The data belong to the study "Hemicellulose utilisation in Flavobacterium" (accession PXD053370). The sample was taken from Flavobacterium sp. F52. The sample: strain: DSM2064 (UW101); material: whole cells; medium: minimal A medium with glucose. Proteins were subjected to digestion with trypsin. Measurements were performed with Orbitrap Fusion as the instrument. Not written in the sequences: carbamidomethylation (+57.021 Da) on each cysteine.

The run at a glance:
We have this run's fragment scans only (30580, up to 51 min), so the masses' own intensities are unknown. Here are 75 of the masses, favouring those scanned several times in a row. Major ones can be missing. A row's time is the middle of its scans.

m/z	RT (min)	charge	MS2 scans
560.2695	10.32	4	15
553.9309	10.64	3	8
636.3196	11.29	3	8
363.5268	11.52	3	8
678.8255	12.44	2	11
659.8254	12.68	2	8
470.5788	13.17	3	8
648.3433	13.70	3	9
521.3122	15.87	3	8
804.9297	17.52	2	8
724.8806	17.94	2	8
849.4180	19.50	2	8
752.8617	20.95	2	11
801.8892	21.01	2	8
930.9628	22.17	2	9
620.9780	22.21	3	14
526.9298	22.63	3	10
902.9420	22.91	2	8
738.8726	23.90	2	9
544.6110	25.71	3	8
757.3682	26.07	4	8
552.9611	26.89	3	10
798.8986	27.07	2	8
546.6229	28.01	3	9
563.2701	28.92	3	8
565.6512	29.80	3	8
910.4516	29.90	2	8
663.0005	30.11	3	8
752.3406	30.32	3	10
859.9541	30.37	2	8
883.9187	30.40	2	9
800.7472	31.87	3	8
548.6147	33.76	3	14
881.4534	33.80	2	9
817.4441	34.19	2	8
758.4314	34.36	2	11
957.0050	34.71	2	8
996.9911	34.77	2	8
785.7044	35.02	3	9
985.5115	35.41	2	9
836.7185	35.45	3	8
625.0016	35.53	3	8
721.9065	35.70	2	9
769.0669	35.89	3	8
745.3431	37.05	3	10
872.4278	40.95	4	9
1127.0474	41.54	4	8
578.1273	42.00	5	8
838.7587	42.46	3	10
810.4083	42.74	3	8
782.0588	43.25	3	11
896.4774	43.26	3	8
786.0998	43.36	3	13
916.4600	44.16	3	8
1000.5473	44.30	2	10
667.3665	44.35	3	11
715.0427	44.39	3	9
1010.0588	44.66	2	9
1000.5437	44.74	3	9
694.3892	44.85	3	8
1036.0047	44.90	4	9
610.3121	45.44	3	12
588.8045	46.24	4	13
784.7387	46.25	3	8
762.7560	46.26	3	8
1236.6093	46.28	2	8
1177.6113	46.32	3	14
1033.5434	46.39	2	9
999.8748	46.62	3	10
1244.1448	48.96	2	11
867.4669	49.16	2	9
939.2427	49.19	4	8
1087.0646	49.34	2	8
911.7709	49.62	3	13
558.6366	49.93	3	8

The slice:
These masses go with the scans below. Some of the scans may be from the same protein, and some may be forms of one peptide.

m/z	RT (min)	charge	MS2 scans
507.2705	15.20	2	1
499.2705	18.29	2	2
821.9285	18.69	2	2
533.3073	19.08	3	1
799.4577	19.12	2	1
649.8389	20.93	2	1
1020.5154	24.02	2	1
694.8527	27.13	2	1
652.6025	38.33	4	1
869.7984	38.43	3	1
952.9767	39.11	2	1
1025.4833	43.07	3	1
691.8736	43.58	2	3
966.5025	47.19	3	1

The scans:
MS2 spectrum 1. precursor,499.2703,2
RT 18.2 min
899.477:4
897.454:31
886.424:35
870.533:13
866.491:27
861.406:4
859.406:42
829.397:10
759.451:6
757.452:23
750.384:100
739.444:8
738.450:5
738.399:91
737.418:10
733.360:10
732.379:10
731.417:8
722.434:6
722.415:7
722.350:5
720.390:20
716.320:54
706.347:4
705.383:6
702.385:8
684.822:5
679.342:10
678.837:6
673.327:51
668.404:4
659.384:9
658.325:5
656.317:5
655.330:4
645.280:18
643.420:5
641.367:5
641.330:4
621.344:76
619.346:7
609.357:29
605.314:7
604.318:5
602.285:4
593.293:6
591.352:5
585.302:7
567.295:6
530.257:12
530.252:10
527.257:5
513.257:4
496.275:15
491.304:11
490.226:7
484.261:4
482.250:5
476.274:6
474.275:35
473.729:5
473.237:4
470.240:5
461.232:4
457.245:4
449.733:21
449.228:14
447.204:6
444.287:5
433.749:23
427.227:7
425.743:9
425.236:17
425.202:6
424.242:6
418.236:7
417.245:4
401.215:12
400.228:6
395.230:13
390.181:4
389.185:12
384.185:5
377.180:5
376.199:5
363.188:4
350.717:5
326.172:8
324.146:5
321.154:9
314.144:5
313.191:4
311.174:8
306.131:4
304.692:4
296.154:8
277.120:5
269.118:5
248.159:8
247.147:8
What each peak is:
248.16 y2+
389.19 b3+
395.23 y3+
425.24 y7-NH3++
433.75 y7++
484.26 b4-H2O+
496.28 y4+
585.30 b5-H2O+
591.35 y5-H2O+
609.36 y5+
720.39 y6-H2O+
732.38 b6-H2O+
733.36 b6-NH3+
738.40 y6+
750.38 b6+
866.49 y7+
Proposed sequence: MKELTFTK, 0.99
Likely also present: IGIADEPER, charge 2, m/z 500.26; its peaks: y3+ 401.22, y4+ 530.25, y5+ 645.28, y6+ 716.32, y7+ 829.40, y8+ 886.42

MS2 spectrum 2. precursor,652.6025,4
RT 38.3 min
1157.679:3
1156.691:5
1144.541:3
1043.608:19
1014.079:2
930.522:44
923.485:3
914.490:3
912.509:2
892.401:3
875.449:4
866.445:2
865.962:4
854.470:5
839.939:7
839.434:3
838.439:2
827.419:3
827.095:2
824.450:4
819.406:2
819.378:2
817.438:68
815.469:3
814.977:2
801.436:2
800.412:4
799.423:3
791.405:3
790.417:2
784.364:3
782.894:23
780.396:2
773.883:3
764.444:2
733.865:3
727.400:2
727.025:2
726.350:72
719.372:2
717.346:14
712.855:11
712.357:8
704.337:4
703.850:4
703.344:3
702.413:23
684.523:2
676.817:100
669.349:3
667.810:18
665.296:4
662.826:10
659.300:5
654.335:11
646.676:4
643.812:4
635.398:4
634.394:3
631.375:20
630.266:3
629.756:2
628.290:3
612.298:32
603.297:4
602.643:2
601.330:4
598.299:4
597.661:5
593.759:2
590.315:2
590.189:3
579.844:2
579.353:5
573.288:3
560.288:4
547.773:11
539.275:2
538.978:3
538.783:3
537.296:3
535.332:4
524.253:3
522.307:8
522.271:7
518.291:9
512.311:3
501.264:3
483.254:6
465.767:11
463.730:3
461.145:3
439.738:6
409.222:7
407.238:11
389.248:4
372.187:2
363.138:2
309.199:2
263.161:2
What each peak is:
372.19 int(ENK)
389.25 y3+
407.24 b4+
409.22 y7++
439.74 b8++
465.77 y8++
483.25 b9++
501.26 y4-NH3+
518.29 y4+
522.31 y9++
535.33 b5+
547.77 b10++
603.30 b11-H2O++
612.30 b11++
631.38 y5+
634.39 b6+
667.81 b12-H2O++
676.82 b12++
702.41 y6+
717.35 b13-H2O++
726.35 b13++
773.88 b14-H2O++
782.89 b14++
799.42 y7-H2O+
800.41 y7-NH3+
817.44 y7+
839.43 b15++
839.94 b15++ isotope
912.51 y8-H2O+
930.52 y8+
1043.61 y9+
1156.69 y10+
Proposed sequence: HAVVKVEDSEEEVILLDAIENKK, 0.99

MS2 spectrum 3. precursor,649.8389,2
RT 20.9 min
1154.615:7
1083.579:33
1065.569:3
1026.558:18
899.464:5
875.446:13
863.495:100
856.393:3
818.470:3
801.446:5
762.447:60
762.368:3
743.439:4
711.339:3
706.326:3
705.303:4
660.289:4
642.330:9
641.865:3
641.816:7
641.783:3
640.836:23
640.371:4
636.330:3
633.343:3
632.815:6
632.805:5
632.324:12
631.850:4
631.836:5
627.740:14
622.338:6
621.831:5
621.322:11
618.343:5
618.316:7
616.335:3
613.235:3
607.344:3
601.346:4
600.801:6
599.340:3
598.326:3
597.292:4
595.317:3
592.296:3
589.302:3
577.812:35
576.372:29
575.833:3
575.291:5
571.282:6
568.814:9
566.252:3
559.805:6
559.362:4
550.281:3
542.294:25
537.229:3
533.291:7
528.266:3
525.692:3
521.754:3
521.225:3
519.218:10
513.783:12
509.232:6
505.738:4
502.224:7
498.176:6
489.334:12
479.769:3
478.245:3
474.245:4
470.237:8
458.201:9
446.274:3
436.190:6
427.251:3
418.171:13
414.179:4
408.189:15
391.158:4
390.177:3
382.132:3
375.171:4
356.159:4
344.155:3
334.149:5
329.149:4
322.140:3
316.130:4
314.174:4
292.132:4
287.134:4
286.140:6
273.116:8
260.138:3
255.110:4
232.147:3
What each peak is:
255.11 b4-H2O+
273.12 b4+
322.14 int(GYT)
418.17 b5-H2O+
489.33 y4+
509.23 a6+
513.78 y8++
519.22 b6-H2O+
533.29 y9-H2O++
537.23 b6+
542.29 y9++
576.37 y5+
577.81 y10++
621.32 y11++
640.84 parent-H2O++
705.30 b7-H2O+
762.45 y6+
863.50 y7+
1026.56 y8+
1065.57 y9-H2O+
1083.58 y9+
1154.62 y10+
Proposed sequence: GSAGYTWSTLKK, 0.99

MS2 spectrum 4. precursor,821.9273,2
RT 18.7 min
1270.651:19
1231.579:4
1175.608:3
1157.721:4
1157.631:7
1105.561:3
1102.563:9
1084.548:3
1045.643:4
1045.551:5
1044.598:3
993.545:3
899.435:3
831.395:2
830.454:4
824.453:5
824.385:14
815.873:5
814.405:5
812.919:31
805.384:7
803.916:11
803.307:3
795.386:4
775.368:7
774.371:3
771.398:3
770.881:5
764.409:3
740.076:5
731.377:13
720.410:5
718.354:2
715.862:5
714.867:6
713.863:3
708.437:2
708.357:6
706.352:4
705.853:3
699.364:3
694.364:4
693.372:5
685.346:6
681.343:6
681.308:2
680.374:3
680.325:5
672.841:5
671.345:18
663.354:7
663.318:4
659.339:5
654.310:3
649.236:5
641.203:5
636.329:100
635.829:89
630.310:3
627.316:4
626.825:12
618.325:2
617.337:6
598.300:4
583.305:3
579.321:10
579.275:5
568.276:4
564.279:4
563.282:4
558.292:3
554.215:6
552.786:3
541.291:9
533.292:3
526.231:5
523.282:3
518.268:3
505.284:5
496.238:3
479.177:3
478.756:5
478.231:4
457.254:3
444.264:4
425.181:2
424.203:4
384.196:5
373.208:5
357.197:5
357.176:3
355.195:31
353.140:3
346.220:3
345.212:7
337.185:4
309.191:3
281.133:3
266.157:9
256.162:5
What each peak is:
345.21 a4+
355.20 b4-H2O+
357.18 int(TSAP)
373.21 b4+
518.27 y4+
523.28 y9++
541.29 b6+
617.34 y5+
626.83 y12-H2O++
627.32 y12-NH3++
635.83 y12++
636.33 y12++ isotope
671.35 y13++
699.36 b8+
705.85 y14-H2O++
706.35 y14-NH3++
714.87 y14++
731.38 y6+
795.39 b9-H2O+
812.92 parent-H2O++
830.45 y7+
1045.55 y9+
1084.55 y10-H2O+
1102.56 y10+
1270.65 y12+
Proposed sequence: LTSAPAGTNVNVYAHK, 0.99

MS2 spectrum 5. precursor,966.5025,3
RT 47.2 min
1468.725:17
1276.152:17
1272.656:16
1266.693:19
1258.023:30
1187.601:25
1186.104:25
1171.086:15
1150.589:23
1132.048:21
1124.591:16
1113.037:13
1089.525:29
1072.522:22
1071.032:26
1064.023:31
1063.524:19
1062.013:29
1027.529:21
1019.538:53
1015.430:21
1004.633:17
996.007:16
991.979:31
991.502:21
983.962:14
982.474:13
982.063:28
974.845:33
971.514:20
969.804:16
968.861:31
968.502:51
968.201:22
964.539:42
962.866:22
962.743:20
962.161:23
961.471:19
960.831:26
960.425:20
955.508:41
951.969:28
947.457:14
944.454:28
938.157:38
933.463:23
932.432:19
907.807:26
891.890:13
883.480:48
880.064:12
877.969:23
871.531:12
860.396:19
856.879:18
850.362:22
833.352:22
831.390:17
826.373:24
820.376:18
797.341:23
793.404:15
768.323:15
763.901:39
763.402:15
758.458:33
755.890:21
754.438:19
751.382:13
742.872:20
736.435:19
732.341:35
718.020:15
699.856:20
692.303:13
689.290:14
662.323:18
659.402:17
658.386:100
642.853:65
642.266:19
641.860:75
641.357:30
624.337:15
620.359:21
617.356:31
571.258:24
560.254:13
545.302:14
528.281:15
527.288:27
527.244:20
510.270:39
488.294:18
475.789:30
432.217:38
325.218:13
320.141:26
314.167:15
What each peak is:
432.22 y3+
510.27 b5-H2O+
527.29 y4-H2O+
528.28 b5+
545.30 y4+
624.34 b6-NH3+
641.36 b6+
641.86 y11++
658.39 y5+
736.44 b7-H2O+
754.44 b7+
763.40 y13++
883.48 b8+
960.83 parent-NH3+++
1063.52 y18-H2O++
1064.02 y18-NH3++
1072.52 y18++
Proposed sequence: NQLTALLEIFDNQDPNSNLVLLEQR, 0.90

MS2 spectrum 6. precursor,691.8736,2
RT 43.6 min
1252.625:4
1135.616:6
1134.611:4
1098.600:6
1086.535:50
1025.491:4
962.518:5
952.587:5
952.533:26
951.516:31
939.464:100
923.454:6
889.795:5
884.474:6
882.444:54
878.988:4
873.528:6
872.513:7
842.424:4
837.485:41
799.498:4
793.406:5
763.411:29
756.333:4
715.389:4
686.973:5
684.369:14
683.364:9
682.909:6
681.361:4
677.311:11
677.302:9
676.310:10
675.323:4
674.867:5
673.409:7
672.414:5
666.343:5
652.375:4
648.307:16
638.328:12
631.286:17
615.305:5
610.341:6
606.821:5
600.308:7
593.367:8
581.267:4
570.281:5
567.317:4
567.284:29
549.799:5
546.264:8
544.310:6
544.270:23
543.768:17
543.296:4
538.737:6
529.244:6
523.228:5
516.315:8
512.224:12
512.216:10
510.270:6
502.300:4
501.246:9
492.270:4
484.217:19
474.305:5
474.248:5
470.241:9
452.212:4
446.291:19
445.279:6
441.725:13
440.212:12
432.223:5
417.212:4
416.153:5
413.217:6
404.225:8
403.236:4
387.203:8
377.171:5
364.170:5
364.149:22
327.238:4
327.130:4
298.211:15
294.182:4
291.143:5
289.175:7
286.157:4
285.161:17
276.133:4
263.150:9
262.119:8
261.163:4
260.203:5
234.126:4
What each peak is:
285.16 b3+
404.23 a4+
432.22 b4+
446.29 y4+
529.24 b5-NH3+
546.26 b5+
549.80 y9++
593.37 y5+
606.82 y10++
672.41 y6-H2O+
675.32 b6-H2O+
676.31 b6-NH3+
683.36 parent-NH3++
837.49 y7+
951.52 y8+
1098.60 y9+
1252.63 y11-NH3+
Proposed sequence: LGNFNFPFSVLK, 0.99
Likely also present: ALLFGPFAGFSTR, charge 2, m/z 692.38; its peaks: b3+ 298.21, b4+ 445.28, b5+ 502.30, y5+ 567.28, y8+ 882.44, y9+ 939.46, y10+ 1086.54

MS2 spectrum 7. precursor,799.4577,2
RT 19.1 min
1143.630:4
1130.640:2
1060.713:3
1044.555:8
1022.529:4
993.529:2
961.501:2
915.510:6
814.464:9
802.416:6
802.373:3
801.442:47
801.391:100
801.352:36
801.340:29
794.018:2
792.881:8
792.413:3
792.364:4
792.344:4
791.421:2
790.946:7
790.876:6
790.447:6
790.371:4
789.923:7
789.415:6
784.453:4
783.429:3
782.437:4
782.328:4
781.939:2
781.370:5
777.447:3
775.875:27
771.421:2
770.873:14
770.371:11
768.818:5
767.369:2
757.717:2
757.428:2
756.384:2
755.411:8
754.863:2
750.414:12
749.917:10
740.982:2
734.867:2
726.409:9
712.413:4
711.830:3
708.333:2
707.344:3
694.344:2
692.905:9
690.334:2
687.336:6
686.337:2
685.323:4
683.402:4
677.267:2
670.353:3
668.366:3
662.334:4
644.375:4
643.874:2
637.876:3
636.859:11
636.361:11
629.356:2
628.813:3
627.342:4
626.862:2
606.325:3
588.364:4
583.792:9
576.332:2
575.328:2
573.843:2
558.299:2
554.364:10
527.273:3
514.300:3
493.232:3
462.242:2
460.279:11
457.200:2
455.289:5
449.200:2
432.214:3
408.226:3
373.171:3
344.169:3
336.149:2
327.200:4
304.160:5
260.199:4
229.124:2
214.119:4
What each peak is:
214.12 b2+
260.20 y2+
327.20 b3+
455.29 b4+
460.28 y4+
554.36 b5+
588.36 y5+
636.36 y11++
636.86 y11++ isotope
683.40 b6+
692.91 y12++
726.41 b13++
749.92 y13++
750.41 y13++ isotope
784.45 b7+
790.45 parent-H2O++
790.95 parent-NH3++
814.46 y7+
915.51 y8+
993.53 b9-NH3+
1044.56 y9+
1143.63 y10+
Proposed sequence: VNIKVETPEKAEIK, 0.99

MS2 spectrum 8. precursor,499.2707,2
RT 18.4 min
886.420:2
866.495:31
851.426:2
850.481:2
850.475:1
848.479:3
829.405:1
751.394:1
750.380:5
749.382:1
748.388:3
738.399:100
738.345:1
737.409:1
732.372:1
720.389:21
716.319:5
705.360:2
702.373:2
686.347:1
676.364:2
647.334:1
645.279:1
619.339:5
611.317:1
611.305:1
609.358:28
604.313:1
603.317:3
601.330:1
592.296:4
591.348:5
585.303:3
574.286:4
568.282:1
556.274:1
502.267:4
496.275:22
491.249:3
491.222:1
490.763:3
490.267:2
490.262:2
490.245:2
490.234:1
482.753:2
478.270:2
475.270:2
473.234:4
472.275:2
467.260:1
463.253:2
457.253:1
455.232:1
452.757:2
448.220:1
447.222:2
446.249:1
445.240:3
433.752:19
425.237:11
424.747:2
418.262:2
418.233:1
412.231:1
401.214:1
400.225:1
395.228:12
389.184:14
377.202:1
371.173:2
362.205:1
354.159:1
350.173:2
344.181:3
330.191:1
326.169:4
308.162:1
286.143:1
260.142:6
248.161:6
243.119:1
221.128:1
The same precursor as scan 1 and at about the same time. The peaks in common include scan 1's b6+, y2+, y3+, y4+, y5+, y6+, y7+ and y7++.
What each peak is:
248.16 y2+
260.14 b2+
326.17 int(ELT-H2O)
344.18 int(ELT)
350.17 int(TFT)
362.21 int(LTF)
371.17 b3-H2O+
389.18 b3+
395.23 y3+
424.75 y7-H2O++
425.24 y7-NH3++
433.75 y7++
463.25 int(LTFT)
472.28 int(KELT)
478.27 y4-H2O+
490.27 parent-H2O++
490.76 parent-NH3++
491.25 int(ELTF)
496.28 y4+
502.27 b4+
585.30 b5-H2O+
591.35 y5-H2O+
603.32 b5+
609.36 y5+
720.39 y6-H2O+
732.37 b6-H2O+
738.40 y6+
750.38 b6+
848.48 y7-H2O+
851.43 b7+
866.50 y7+
Proposed sequence: MKELTFTK, 0.99
Likely also present: IGIADEPER, charge 2, m/z 500.26; its peaks: y3+ 401.21, y5+ 645.28, y6+ 716.32, y7+ 829.41, y8+ 886.42

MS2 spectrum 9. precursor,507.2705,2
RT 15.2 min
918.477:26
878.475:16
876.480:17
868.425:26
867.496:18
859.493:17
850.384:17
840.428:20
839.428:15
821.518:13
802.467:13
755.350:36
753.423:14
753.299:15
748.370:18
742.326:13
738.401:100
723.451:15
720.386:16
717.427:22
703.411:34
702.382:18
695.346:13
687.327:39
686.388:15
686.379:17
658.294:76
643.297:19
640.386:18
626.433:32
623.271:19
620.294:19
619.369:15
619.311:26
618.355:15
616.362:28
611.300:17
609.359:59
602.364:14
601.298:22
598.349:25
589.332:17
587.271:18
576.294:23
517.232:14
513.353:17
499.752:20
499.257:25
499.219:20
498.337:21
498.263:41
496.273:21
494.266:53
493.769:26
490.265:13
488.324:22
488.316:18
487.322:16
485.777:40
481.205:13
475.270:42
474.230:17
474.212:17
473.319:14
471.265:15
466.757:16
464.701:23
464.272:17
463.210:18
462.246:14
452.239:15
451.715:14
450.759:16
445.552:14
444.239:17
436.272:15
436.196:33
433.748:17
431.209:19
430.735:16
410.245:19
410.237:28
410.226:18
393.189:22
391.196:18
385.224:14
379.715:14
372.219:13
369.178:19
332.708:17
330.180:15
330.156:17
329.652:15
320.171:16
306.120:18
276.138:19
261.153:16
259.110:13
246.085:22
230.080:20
Compared with scan 8, the neutral mass is about 16.00 Da heavier. Shared peaks include scan 8's y4+, y5+, y6+ and y7++. Moved by the same mass: that scan's b2+ to 276.14, b5+ to 619.31.
What each peak is:
259.11 b2-NH3+
276.14 b2+
433.75 y7++
475.27 parent-CH4SO++
496.27 y4+
498.26 parent-H2O++
601.30 b5-H2O+
609.36 y5+
619.31 b5+
702.38 b6-CH4SO+
720.39 y6-H2O+
738.40 y6+
748.37 b6-H2O+
Proposed sequence: M[Oxidation]KELTFTK, 0.99

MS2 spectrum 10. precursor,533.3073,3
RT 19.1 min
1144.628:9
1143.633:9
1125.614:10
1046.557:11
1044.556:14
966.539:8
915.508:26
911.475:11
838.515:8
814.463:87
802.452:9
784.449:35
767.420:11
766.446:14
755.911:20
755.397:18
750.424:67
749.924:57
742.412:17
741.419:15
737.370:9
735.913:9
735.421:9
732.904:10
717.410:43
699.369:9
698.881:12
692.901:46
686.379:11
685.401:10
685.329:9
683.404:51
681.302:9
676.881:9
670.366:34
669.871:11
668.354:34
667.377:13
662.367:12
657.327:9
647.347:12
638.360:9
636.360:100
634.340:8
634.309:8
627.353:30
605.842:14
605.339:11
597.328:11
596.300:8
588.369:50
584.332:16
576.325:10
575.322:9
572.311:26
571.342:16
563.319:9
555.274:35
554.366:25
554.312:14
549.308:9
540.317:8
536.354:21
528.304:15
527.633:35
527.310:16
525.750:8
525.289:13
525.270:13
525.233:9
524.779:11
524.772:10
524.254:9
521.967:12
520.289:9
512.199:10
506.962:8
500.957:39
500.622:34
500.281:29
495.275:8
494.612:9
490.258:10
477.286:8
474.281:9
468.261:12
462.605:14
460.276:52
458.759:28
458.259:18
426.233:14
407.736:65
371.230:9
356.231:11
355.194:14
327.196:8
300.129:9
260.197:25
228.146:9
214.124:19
Same neutral mass as scan 7, in a different charge state and at about the same time. Shared peaks include that scan's y5+, y7+, y8+, y9+, y10+, y11++, y12++ and y13++.
What each peak is:
260.20 y2+
355.19 int(PEK)
371.23 y3-H2O+
407.74 y7++
426.23 int(PEKA)
458.26 y8++
460.28 y4+
527.31 parent-H2O+++
527.63 parent-NH3+++
536.35 b5-H2O+
554.37 b5+
555.27 int(PEKAE)
563.32 y10-H2O++
571.34 y5-NH3+
572.31 y10++
588.37 y5+
605.34 b11++
605.84 b11++ isotope
627.35 y11-H2O++
636.36 y11++
668.35 int(PEKAEI)
669.87 b12++
683.40 b6+
692.90 y12++
717.41 y6+
741.42 y13-NH3++
749.92 y13++
750.42 y13++ isotope
766.45 b7-H2O+
767.42 b7-NH3+
784.45 b7+
814.46 y7+
915.51 y8+
1044.56 y9+
1125.61 y10-H2O+
1143.63 y10+
1144.63 y10+ isotope
Proposed sequence: VNIKVETPEKAEIK, 0.99

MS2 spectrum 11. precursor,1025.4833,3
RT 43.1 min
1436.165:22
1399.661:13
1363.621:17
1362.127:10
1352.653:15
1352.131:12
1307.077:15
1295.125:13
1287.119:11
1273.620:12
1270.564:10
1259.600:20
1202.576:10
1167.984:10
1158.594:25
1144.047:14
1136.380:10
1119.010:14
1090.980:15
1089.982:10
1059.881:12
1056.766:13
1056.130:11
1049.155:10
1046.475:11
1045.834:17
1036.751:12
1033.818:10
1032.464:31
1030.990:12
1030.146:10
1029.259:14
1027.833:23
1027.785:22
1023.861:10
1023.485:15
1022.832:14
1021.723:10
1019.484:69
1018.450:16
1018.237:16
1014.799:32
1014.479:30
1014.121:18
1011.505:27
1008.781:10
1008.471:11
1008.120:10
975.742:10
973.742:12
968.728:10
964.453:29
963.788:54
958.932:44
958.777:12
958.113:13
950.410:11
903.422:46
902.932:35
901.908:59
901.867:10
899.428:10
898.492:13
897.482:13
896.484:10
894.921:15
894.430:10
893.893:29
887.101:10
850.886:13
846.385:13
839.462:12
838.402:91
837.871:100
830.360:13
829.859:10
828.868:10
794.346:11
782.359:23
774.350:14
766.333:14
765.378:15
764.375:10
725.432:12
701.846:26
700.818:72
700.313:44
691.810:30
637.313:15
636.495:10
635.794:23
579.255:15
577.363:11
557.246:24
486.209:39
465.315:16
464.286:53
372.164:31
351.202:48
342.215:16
What each peak is: no assignments
Proposed sequence: unidentified

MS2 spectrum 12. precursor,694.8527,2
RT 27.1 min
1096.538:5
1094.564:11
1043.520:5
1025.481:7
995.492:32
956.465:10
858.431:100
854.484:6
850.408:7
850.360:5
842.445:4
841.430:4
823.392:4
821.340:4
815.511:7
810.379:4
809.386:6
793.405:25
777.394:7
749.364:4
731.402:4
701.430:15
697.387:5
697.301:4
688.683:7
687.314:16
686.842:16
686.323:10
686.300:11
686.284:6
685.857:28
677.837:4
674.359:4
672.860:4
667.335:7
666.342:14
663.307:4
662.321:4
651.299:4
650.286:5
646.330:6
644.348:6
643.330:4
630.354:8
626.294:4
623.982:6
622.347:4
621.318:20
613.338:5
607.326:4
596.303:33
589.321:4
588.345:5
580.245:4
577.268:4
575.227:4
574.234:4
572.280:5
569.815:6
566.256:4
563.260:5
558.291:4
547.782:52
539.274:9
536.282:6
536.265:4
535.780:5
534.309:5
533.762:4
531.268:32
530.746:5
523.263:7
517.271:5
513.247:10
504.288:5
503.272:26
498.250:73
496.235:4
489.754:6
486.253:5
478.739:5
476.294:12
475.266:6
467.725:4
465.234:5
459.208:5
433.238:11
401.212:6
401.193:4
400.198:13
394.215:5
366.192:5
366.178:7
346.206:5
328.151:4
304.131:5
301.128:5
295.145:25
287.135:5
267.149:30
What each peak is:
267.15 a2+
287.14 int(SQA)
295.15 b2+
301.13 int(HY)
346.21 y3+
394.22 b3+
400.20 int(VHY)
433.24 y4+
478.74 b7++
498.25 y8++
503.27 a4+
513.25 b8-H2O++
531.27 b4+
539.27 y9-NH3++
547.78 y9++
563.26 int(HYVY)
577.27 b9-H2O++
596.30 y5+
621.32 y10++
685.86 parent-H2O++
793.41 b6+
858.43 y7+
956.47 b7+
995.49 y8+
1025.48 b8-H2O+
1094.56 y9+
Proposed sequence: FFVHYVYSQAK, 0.99

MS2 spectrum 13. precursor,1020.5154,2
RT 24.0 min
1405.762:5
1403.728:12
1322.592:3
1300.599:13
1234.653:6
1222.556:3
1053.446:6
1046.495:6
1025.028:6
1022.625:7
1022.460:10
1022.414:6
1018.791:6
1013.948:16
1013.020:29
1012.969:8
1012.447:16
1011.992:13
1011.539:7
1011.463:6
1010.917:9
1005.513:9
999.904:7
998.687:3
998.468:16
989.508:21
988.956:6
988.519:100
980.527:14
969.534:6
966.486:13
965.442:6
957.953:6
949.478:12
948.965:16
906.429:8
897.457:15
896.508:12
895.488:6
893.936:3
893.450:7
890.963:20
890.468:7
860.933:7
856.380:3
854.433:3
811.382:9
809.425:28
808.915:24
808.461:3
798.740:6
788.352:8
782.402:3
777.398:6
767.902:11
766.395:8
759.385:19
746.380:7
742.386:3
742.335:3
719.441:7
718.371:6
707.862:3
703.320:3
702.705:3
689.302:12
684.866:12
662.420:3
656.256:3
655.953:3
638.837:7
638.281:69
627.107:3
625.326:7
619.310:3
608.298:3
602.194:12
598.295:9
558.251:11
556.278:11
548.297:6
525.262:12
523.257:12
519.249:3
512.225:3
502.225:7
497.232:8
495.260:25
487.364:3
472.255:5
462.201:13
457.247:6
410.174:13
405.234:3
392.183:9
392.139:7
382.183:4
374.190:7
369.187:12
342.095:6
What each peak is:
382.18 a3+
410.17 b3+
487.36 y4+
495.26 a4+
523.26 b4+
638.28 b5+
759.39 y15++
788.35 b7-H2O+
897.46 y17++
988.52 parent-CH4SO++
1011.99 parent-NH3++
1234.65 y12+
1322.59 b12+
Proposed sequence: M[Oxidation]VYIDPATGQETGSSVIKK, 0.90

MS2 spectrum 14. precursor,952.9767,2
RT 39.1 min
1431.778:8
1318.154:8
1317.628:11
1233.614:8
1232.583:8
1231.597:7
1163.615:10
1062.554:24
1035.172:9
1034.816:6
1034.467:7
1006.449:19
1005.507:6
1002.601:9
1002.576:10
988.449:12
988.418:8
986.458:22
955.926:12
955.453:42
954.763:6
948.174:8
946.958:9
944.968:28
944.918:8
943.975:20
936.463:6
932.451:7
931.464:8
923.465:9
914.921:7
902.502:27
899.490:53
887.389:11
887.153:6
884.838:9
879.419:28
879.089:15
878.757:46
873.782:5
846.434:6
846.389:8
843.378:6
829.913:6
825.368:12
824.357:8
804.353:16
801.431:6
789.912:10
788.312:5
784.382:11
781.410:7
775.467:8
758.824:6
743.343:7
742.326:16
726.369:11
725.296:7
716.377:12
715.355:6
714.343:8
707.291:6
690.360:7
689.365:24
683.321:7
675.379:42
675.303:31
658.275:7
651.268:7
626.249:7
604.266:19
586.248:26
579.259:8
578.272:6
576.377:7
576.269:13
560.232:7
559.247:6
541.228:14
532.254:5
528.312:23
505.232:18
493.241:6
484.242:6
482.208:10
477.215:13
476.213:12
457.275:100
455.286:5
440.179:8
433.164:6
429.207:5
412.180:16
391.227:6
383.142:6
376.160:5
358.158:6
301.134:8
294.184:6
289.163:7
What each peak is: no assignments
Proposed sequence: unidentified

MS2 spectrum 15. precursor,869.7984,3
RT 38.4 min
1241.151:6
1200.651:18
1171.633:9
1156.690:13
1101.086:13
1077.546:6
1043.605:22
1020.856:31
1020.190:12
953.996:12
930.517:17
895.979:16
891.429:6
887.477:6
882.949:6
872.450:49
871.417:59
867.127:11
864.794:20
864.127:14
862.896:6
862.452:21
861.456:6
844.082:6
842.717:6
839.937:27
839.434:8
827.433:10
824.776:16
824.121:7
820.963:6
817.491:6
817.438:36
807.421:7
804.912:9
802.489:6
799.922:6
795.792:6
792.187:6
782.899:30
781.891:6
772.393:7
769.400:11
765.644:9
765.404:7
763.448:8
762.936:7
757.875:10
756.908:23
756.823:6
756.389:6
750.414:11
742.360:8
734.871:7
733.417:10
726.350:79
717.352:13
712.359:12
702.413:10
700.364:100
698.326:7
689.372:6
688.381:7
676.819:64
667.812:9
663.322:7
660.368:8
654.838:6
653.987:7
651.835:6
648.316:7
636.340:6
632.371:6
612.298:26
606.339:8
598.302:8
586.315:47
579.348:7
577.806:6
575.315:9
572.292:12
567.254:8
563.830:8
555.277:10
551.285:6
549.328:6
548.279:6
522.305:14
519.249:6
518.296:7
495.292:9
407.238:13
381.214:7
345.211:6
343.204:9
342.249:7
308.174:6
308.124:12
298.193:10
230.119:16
The same neutral mass as scan 2, at another charge and at about the same time. The peaks in common include scan 2's b15++, y4+, y6+, y7+, y8+, y9+, y9++ and y10+.
What each peak is:
308.17 b3+
343.20 y6-NH3++
407.24 b4+
518.30 y4+
522.31 y9++
612.30 b11++
667.81 b12-H2O++
676.82 b12++
702.41 y6+
717.35 b13-H2O++
726.35 b13++
763.45 b7+
782.90 b14++
817.44 y7+
839.43 b15++
861.46 b8-NH3+
864.13 parent-NH3+++
887.48 b16-NH3++
895.98 b16++
930.52 y8+
1043.61 y9+
1101.09 y19++
1156.69 y10+
Proposed sequence: HAVVKVEDSEEEVILLDAIENKK, 0.99

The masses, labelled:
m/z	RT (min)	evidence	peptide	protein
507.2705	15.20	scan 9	M[Oxidation]KELTFTK	-
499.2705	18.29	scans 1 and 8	MKELTFTK	-
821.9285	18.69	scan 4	LTSAPAGTNVNVYAHK	-
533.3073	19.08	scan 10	VNIKVETPEKAEIK	-
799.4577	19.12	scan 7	VNIKVETPEKAEIK	-
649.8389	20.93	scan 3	GSAGYTWSTLKK	-
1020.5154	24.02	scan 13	M[Oxidation]VYIDPATGQETGSSVIKK	-
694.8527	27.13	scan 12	FFVHYVYSQAK	Ferredoxin (A0A444W2K8)
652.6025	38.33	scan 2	HAVVKVEDSEEEVILLDAIENKK	-
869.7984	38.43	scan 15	HAVVKVEDSEEEVILLDAIENKK	-
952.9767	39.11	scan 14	not assigned	-
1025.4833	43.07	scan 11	not assigned	-
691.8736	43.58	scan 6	LGNFNFPFSVLK	-
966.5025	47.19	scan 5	NQLTALLEIFDNQDPNSNLVLLEQR	-